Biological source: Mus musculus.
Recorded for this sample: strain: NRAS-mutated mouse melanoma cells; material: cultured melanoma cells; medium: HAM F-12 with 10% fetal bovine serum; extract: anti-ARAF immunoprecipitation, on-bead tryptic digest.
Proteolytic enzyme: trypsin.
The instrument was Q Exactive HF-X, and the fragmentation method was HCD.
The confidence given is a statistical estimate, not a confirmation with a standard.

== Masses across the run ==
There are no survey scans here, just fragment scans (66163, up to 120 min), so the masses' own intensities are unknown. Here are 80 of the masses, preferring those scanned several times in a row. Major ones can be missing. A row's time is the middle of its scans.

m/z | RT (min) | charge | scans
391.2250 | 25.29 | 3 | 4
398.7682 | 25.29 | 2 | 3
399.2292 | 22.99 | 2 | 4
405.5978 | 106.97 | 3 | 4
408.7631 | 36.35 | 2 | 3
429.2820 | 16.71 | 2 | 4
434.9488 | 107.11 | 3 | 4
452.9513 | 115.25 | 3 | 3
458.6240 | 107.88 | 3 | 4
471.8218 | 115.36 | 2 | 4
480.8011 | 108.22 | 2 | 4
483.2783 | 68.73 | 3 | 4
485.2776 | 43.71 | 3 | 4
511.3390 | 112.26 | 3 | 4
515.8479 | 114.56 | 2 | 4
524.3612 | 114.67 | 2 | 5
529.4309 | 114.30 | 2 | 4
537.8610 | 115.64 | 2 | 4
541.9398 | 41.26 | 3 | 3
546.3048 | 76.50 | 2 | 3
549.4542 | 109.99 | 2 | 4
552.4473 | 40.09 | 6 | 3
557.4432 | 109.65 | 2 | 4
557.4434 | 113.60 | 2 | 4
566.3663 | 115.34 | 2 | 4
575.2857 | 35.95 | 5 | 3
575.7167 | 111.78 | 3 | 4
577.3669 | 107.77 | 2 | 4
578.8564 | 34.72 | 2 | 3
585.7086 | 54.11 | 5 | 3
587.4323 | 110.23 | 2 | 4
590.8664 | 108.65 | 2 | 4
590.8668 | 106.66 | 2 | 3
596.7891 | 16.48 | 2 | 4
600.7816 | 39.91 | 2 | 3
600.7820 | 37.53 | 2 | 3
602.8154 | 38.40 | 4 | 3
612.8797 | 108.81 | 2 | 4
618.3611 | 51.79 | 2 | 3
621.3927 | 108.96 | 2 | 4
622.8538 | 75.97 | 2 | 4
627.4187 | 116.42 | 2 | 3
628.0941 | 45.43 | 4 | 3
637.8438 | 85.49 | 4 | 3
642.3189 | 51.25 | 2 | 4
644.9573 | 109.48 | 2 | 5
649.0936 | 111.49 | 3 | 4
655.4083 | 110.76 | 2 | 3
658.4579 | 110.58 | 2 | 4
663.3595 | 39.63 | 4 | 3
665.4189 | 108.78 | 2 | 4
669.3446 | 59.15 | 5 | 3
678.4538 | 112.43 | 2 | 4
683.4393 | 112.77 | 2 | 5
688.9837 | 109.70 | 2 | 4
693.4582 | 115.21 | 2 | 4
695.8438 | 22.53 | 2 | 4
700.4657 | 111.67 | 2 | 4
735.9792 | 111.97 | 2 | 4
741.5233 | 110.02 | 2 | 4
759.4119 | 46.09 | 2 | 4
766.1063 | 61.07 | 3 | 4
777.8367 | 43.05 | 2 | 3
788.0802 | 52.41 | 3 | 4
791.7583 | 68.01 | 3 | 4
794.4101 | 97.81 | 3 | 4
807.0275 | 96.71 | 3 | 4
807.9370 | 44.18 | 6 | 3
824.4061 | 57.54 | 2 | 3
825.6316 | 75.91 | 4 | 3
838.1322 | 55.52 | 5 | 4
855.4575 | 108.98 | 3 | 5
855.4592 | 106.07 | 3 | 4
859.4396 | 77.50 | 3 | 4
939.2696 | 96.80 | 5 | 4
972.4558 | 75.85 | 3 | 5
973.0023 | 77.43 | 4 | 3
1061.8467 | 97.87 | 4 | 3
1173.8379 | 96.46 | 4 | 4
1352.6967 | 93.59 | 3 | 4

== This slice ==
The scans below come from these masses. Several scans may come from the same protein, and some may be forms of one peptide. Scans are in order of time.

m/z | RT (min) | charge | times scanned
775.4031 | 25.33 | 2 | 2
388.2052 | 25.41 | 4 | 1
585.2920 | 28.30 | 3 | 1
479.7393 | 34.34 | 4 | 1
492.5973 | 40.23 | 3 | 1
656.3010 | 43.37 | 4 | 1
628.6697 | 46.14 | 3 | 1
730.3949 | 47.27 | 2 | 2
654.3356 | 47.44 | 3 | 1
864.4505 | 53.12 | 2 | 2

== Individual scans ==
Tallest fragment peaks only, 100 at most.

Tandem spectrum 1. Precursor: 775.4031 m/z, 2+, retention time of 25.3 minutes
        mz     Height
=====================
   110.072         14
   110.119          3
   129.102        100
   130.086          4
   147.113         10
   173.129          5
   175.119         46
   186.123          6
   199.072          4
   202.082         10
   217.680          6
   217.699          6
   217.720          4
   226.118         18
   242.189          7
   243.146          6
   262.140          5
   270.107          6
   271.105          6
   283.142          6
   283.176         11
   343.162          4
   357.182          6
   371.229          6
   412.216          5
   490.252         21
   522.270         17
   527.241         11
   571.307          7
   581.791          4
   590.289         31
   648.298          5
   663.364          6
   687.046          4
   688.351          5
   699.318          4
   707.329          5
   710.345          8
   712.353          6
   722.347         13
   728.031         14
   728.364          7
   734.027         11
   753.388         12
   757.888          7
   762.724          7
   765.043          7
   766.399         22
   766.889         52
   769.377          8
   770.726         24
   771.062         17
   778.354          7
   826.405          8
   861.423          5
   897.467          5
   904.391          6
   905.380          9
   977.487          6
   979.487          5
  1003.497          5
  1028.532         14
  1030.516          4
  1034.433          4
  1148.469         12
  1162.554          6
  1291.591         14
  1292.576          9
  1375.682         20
Interpretation: LKEAETRAEFAER
Probability correct: 99%
Other contenders: nothing close
Protein: Tropomyosin alpha-1 chain (Tpm1, P58771) (or a close relative)
Identified fragments: 766.889: p-NH3^2+, 175.119: y1, 590.289: y10^2+, 766.399: p-H2O^2+, 490.252: y8^2+, 1375.682: b12, 522.270: y4, 1028.532: b9, 1291.591: y11-NH3, 722.347: y6, 710.345: y12-NH3^2+, 242.189: b2, 571.307: b5, 1162.554: y10-NH3, 371.229: b3, 357.182: y3-H2O, 688.351: b12^2+, 979.487: y8, 861.423: y7-NH3

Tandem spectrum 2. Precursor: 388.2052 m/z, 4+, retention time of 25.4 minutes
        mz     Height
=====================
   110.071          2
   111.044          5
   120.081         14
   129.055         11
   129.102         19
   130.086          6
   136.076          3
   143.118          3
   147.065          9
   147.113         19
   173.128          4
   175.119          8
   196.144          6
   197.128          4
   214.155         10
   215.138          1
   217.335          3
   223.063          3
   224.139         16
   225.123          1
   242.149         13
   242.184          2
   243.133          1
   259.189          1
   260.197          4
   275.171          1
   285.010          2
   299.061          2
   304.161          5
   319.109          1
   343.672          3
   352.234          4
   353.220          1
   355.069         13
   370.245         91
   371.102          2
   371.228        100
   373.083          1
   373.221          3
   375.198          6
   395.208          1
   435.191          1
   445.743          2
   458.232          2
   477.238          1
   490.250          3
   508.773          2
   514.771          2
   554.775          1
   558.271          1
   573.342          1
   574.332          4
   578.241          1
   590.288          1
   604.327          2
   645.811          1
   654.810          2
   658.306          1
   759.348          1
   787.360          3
The same neutral mass as scan 1, in a different charge state and at about the same time. Recurring here: scan 1's b2, b3, y1, y8^2+ and y10^2+.
Interpretation: LKEAETRAEFAER
Probability correct: 99%
Other contenders: nothing close
Protein: Tropomyosin alpha-1 chain (Tpm1, P58771) (or a close relative)
Identified fragments: 371.228: b3, 120.081: F immonium, 175.119: y1, 375.198: y3, 304.161: y2, 490.250: y8^2+, 654.810: y11^2+, 458.232: internal AETR, 514.771: b9^2+, 242.184: b2, 554.775: y9^2+, 353.220: b3-H2O, 645.811: y11-H2O^2+, 590.288: y10^2+

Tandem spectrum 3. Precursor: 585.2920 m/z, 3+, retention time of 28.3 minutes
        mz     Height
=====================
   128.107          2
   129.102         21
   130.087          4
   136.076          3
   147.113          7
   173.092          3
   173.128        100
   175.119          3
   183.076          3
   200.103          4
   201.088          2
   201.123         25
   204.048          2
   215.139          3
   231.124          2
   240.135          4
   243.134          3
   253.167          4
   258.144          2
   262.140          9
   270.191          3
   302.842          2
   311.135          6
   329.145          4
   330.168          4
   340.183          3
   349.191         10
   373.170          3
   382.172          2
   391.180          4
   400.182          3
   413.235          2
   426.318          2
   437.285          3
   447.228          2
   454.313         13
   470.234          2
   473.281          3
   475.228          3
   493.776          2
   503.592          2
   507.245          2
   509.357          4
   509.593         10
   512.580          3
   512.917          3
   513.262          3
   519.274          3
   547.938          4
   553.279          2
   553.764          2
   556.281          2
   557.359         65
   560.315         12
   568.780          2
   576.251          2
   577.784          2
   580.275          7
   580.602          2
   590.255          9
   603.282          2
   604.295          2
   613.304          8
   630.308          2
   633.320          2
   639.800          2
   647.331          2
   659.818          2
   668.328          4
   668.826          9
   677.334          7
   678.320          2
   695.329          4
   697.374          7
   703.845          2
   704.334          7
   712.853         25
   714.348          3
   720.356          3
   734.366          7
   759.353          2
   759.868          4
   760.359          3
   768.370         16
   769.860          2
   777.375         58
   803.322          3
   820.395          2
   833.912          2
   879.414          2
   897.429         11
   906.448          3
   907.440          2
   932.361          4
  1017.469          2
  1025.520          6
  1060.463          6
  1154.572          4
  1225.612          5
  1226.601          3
Interpretation: SLEAQAEKYSQKEDK
Probability correct: 99%
Other contenders: nothing close
Protein: Tropomyosin alpha-1 chain (Tpm1, P58771) (or a close relative)
Identified fragments: 173.128: a2, 777.375: y13^2+, 201.123: b2, 712.853: y12^2+, 129.102: y1-H2O, 768.370: y13-H2O^2+, 897.429: y7, 668.826: y11-NH3^2+, 262.140: y2, 613.304: y10^2+, 734.366: y6, 677.334: y11^2+, 147.113: y1, 704.334: y12-NH3^2+, 311.135: internal EAQ-H2O, 1025.520: y8, 1225.612: y10, 200.103: internal AQ, 391.180: y3, 330.168: b3, 240.135: internal EK-H2O, 329.145: internal EAQ, 1154.572: y9, 130.087: y1-NH3, 668.328: y11-H2O^2+, 373.170: y3-H2O, 513.262: y8^2+, 519.274: y4, 173.092: internal EA-CO, 400.182: internal EAQA, 136.076: Y immonium, 243.134: internal LE, 183.076: internal EA-H2O, 215.139: internal LE-CO, 833.912: y14^2+, 577.784: y9^2+, 568.780: y9-H2O^2+, 604.295: y10-H2O^2+, 630.308: y5-NH3, 258.144: internal EK, 647.331: y5, 556.281: y14^3+, 703.845: y12-H2O^2+, 879.414: y7-H2O, 201.088: internal EA

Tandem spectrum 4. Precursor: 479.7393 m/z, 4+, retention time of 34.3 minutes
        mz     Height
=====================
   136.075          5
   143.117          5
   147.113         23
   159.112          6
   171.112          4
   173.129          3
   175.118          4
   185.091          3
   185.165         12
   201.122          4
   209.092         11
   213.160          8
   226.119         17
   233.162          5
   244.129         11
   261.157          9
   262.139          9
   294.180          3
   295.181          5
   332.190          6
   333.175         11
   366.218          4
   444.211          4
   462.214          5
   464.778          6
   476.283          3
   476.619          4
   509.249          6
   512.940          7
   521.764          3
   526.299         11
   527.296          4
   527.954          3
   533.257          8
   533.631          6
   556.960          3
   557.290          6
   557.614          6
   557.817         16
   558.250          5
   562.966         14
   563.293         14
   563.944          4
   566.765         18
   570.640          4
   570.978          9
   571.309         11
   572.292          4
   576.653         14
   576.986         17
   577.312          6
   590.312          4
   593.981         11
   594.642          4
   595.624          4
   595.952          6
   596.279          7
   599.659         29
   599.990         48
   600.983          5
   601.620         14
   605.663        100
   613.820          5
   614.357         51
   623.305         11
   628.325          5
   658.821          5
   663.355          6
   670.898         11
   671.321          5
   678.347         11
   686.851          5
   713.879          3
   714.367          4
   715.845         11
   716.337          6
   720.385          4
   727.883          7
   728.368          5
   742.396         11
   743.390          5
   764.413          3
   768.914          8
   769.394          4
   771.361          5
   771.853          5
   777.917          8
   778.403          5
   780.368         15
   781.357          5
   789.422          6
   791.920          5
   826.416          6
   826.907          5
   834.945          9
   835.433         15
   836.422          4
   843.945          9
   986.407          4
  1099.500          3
Interpretation: LDKENAIDRAEQAEADK
Probability correct: 50%
Other contenders: LDKENALDRAEQAEADK (50%)
I/L variants: identical fragment masses.
Protein: Tropomyosin alpha-1 chain (Tpm1, P58771) (or a close relative)
Identified fragments, assuming the first: 147.113: y1, 566.765: y10^2+, 780.368: y14^2+, 601.620: y16^3+, 333.175: y3, 623.305: y11^2+, 244.129: y2-H2O, 715.845: y13^2+, 262.139: y2, 533.257: y5, 509.249: y9^2+, 558.250: y10-NH3^2+, 462.214: y4, 628.325: b11^2+, 658.821: y12^2+, 771.361: y14-H2O^2+, 771.853: y14-NH3^2+, 444.211: y4-H2O, 201.122: a2

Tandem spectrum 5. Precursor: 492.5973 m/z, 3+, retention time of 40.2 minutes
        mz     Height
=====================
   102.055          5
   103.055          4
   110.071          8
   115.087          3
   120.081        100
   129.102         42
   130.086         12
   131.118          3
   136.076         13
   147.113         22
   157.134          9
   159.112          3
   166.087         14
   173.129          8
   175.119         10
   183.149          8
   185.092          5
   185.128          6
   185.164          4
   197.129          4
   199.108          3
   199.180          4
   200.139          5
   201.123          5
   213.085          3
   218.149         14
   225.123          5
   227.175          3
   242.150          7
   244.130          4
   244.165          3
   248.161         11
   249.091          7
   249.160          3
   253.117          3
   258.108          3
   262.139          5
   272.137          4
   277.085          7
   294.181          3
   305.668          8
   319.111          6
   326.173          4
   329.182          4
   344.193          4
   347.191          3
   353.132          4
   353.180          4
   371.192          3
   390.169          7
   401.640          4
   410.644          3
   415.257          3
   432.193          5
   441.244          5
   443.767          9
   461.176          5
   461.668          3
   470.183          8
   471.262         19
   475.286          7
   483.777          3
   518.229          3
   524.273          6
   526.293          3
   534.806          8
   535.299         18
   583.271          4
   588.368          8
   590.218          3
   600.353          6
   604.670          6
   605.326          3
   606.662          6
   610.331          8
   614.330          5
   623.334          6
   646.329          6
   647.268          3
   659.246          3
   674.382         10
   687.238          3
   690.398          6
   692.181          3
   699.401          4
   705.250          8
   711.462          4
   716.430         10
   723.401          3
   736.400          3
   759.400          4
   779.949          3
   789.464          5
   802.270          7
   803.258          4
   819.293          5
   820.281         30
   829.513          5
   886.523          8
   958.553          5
Interpretation: M[Oxidation]ELQEIQLKEAK
Probability correct: 50%
Other contenders: M[Oxidation]EIQEIQLKEAK (50%)
I/L variants: identical fragment masses.
Protein: Tropomyosin alpha-1 chain (Tpm1, P58771) (or a close relative)
Identified fragments, assuming the first: 129.102: y1-H2O, 147.113: y1, 471.262: y8-NH3^2+, 535.299: y9-NH3^2+, 218.149: y2, 130.086: y1-NH3, 716.430: y6, 534.806: y9-H2O^2+, 588.368: y5, 390.169: b3, 277.085: b2, 475.286: y4, 249.091: a2, 600.353: y10^2+, 201.123: y2-NH3, 829.513: y7, 200.139: y2-H2O, 958.553: y8, 102.055: E immonium, 353.180: internal ELQ-H2O, 583.271: b5-CH4SO, 699.401: y6-NH3, 329.182: y3-H2O, 326.173: b3-CH4SO, 415.257: y7^2+, 347.191: y3, 371.192: internal ELQ, 647.268: b5, 213.085: b2-CH4SO, 518.229: b4

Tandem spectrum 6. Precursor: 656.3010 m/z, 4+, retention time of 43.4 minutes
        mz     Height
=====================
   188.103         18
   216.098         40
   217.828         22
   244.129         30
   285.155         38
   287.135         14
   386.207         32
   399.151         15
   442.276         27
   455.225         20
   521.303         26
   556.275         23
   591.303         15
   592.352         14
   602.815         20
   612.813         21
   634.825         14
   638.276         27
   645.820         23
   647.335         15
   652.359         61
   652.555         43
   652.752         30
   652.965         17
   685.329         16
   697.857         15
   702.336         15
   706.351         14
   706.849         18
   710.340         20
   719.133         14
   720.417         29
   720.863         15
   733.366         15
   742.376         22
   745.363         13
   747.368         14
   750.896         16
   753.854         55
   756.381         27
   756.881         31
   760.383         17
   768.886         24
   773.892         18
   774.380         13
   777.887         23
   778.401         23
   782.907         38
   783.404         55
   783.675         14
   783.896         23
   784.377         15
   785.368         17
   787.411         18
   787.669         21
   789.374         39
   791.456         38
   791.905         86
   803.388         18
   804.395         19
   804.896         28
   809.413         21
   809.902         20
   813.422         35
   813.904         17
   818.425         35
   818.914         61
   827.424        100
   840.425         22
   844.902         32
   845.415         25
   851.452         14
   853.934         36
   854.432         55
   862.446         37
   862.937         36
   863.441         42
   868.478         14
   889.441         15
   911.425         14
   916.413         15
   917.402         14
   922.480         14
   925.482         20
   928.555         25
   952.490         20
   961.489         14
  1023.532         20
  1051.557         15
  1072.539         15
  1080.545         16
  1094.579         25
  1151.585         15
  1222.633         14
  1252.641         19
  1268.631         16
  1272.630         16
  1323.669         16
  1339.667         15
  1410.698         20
Interpretation: GLTESQDADQASESMFTSERAPHK
Probability correct: 90%
Other contenders: nothing close
Protein: 18S rRNA (guanine-N(7))-methyltransferase (Bud23, Q9CY21)
Identified fragments: 753.854: y13^2+, 789.374: y14^2+, 844.902: y15-NH3^2+, 645.820: y11^2+, 925.482: y8, 710.340: y12^2+, 1272.630: y11-H2O, 1072.539: y9, 917.402: b9

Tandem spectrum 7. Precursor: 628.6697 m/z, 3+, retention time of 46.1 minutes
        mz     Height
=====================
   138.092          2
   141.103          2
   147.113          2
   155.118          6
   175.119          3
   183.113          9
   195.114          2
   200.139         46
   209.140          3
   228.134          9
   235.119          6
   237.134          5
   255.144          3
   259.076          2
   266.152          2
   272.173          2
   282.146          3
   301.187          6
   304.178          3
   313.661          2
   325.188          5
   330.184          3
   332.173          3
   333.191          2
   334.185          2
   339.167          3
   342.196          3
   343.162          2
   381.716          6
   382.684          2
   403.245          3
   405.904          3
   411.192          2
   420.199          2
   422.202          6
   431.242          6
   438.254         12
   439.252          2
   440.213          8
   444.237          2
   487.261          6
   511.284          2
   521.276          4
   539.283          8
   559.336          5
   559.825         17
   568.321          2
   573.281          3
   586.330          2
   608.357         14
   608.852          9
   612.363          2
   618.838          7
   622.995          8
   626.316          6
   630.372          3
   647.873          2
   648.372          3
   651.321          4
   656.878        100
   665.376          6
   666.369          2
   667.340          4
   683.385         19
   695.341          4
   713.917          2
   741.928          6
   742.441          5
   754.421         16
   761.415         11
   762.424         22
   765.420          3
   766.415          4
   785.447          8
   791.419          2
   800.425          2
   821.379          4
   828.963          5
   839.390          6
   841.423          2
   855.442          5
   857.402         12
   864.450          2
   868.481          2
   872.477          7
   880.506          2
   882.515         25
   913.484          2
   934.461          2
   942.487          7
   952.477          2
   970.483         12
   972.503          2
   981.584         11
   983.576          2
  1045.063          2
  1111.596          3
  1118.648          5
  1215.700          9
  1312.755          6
Interpretation: unassigned
Some peaks fit a peptide that may have been co-isolated: NLPPSGTVSSSGIPPHVKAPVSQPR [z=4] - 175.119: y1, 228.134: b2, 272.173: y2, 325.188: b3, 487.261: y4, 586.330: y5, 667.340: b7, 683.385: y6, 754.421: y7, 882.515: y8, 981.584: y9, 1118.648: y10, 1215.700: y11, 1312.755: y12

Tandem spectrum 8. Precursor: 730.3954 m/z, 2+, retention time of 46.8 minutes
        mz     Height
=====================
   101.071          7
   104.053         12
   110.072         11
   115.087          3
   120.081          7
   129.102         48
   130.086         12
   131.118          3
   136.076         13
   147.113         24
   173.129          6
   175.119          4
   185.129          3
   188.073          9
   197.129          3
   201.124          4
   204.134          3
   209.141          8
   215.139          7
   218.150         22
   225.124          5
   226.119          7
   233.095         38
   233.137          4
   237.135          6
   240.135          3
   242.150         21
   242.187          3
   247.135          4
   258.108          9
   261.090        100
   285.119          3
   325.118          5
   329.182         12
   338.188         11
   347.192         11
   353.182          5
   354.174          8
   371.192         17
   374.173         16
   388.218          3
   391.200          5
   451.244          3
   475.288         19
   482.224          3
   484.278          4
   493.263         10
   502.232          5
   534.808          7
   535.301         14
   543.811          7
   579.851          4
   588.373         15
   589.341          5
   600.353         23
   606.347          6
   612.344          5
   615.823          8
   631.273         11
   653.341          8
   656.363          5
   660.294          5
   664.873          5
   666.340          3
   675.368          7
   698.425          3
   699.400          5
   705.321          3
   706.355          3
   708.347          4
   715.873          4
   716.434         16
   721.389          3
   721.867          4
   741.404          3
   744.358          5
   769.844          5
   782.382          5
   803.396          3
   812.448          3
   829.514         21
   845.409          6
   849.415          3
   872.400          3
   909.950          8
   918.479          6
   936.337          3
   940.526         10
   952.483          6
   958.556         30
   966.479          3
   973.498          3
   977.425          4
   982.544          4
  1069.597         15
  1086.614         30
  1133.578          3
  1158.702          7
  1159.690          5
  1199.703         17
Interpretation: MELQEIQLKEAK
Probability correct: 50%
Other contenders: MEIQEIQLKEAK (50%)
I/L variants: identical fragment masses.
Protein: Tropomyosin alpha-1 chain (Tpm1, P58771) (or a close relative)
Identified fragments, assuming the first: 261.090: b2, 129.102: y1-H2O, 233.095: a2, 958.556: y8, 1086.614: y9, 147.113: y1, 600.353: y10^2+, 218.150: y2, 829.514: y7, 242.150: internal LQ, 475.288: y4, 371.192: internal ELQ, 1199.703: y10, 374.173: b3, 716.434: y6, 588.373: y5, 1069.597: y9-NH3, 535.301: y9-NH3^2+, 329.182: y3-H2O, 104.053: M immonium, 130.086: y1-NH3, 631.273: b5, 347.192: y3, 258.108: internal QE, 534.808: y9-H2O^2+, 101.071: Q immonium, 543.811: y9^2+, 502.232: b4, 699.400: y6-NH3, 353.182: internal ELQ-H2O, 744.358: b6, 664.873: y11^2+, 656.363: y11-NH3^2+, 201.124: y2-NH3, 484.278: internal LQEI, 698.425: y6-H2O, 242.187: internal LK, 721.389: p-H2O^2+

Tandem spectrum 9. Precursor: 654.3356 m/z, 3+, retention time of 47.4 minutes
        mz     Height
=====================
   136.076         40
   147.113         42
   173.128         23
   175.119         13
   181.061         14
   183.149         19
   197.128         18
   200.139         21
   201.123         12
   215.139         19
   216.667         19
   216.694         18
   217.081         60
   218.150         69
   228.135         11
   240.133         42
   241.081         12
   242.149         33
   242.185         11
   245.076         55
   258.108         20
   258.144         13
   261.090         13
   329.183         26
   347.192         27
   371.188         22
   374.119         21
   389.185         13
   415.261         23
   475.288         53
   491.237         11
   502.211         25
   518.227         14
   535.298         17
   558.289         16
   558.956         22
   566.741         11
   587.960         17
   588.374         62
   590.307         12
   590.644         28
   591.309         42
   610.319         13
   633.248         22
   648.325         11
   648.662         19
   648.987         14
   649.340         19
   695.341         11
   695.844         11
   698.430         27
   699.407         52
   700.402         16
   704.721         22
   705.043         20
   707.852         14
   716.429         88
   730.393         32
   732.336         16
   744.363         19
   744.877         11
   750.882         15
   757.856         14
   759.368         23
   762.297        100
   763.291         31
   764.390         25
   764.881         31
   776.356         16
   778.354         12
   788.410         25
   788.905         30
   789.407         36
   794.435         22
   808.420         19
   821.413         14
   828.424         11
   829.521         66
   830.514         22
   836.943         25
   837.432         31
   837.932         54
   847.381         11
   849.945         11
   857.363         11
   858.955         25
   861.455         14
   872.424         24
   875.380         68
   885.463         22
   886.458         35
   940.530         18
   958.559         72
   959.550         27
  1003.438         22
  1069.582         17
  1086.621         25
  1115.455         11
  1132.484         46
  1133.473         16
Interpretation: DEEKMELQEIQLKEAK
Probability correct: 50%
Other contenders: DEEKMEIQEIQLKEAK (50%)
I/L variants: identical fragment masses.
Protein: Tropomyosin alpha-1 chain (Tpm1, P58771) (or a close relative)
Identified fragments, assuming the first: 762.297: b6, 716.429: y6, 958.559: y8, 218.150: y2, 875.380: b7, 829.521: y7, 588.374: y5, 217.081: a2, 245.076: b2, 475.288: y4, 699.407: y6-NH3, 1132.484: b9, 147.113: y1, 240.133: internal EK-H2O, 242.149: internal LQ, 730.393: y12^2+, 347.192: y3, 329.183: y3-H2O, 858.955: y14^2+, 1086.621: y9, 502.211: b4, 872.424: b14^2+, 415.261: y7^2+, 633.248: b5, 1003.438: b8, 794.435: y13^2+, 200.139: y2-H2O, 374.119: b3, 258.108: internal QE, 648.662: p-NH3^3+, 535.298: y9-NH3^2+, 1069.582: y9-NH3, 518.227: internal EEKM, 258.144: internal EK, 261.090: internal ME, 389.185: internal EKM, 201.123: y2-NH3, 857.363: b7-H2O, 847.381: a7, 1115.455: b9-NH3, 242.185: internal LK, 648.325: p-H2O^3+, 566.741: b9^2+, 849.945: y14-H2O^2+

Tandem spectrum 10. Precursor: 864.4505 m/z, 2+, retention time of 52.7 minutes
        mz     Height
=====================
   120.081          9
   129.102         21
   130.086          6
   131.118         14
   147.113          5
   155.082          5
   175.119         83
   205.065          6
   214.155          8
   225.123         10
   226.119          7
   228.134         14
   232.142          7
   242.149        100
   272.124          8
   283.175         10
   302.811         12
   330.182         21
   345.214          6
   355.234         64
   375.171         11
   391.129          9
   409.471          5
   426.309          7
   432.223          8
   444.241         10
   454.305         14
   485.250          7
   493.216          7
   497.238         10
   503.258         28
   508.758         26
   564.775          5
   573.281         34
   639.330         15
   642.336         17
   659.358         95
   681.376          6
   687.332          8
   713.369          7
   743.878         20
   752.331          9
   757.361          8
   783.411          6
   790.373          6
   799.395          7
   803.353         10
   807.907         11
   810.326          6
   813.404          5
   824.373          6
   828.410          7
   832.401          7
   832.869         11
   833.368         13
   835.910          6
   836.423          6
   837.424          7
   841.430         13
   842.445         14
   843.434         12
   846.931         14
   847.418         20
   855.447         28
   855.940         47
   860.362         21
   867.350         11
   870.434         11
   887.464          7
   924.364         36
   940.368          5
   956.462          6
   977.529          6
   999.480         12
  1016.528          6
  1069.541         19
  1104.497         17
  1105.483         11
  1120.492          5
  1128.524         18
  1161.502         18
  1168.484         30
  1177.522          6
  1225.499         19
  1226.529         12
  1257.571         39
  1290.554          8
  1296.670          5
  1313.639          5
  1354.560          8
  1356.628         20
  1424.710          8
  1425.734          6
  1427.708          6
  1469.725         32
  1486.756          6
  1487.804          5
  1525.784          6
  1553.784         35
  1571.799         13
Interpretation: IQLVEEELDRAQER
Probability correct: 99%
Other contenders: nothing close
Protein: Tropomyosin alpha-1 chain (Tpm1, P58771) (or a close relative)
Identified fragments: 242.149: b2, 659.358: y5, 175.119: y1, 355.234: b3, 855.940: p-NH3^2+, 1257.571: y10-NH3, 1553.784: b13, 573.281: y9^2+, 1469.725: y12-NH3, 503.258: y4, 855.447: p-H2O^2+, 508.758: y8^2+, 1356.628: y11-NH3, 743.878: y12^2+, 1069.541: b9, 1128.524: y9-NH3, 642.336: y5-NH3, 454.305: b4, 841.430: b7, 999.480: y8-NH3, 870.434: y7-NH3, 807.907: y13^2+, 225.123: b2-NH3, 444.241: y7^2+, 757.361: y6-NH3, 687.332: y11^2+, 214.155: a2, 432.223: y3, 426.309: a4, 799.395: y13-NH3^2+, 887.464: y7, 485.250: y4-H2O, 1525.784: a13, 1486.756: y12, 564.775: y9-NH3^2+, 1296.670: b11

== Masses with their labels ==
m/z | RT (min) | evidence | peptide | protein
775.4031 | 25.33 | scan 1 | LKEAETRAEFAER | Tpm1 (or a close relative)
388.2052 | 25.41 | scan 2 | LKEAETRAEFAER | Tpm1 (or a close relative)
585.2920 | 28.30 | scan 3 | SLEAQAEKYSQKEDK | Tpm1 (or a close relative)
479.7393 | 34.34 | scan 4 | LDKENAIDRAEQAEADK (I or L uncertain) | Tpm1 (or a close relative)
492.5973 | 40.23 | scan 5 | M[Oxidation]ELQEIQLKEAK (I or L uncertain) | Tpm1 (or a close relative)
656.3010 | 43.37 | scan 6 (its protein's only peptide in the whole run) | GLTESQDADQASESMFTSERAPHK | Bud23 (rests on one peptide)
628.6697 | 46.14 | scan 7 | unknown | -
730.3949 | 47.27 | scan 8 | MELQEIQLKEAK (I or L uncertain) | Tpm1 (or a close relative)
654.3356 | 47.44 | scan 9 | DEEKMELQEIQLKEAK (I or L uncertain) | Tpm1 (or a close relative)
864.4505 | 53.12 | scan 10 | IQLVEEELDRAQER | Tpm1 (or a close relative)

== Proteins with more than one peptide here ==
- Scans 1, 2, 3, 4, 5, 8, 9 and 10: 6 peptides of Tropomyosin alpha-1 chain (Tpm1, P58771). These scans cover residues 13-29, 92-105, 137-152, 206-220 and 232-244 of its 284 residues. Each could also come from a close relative.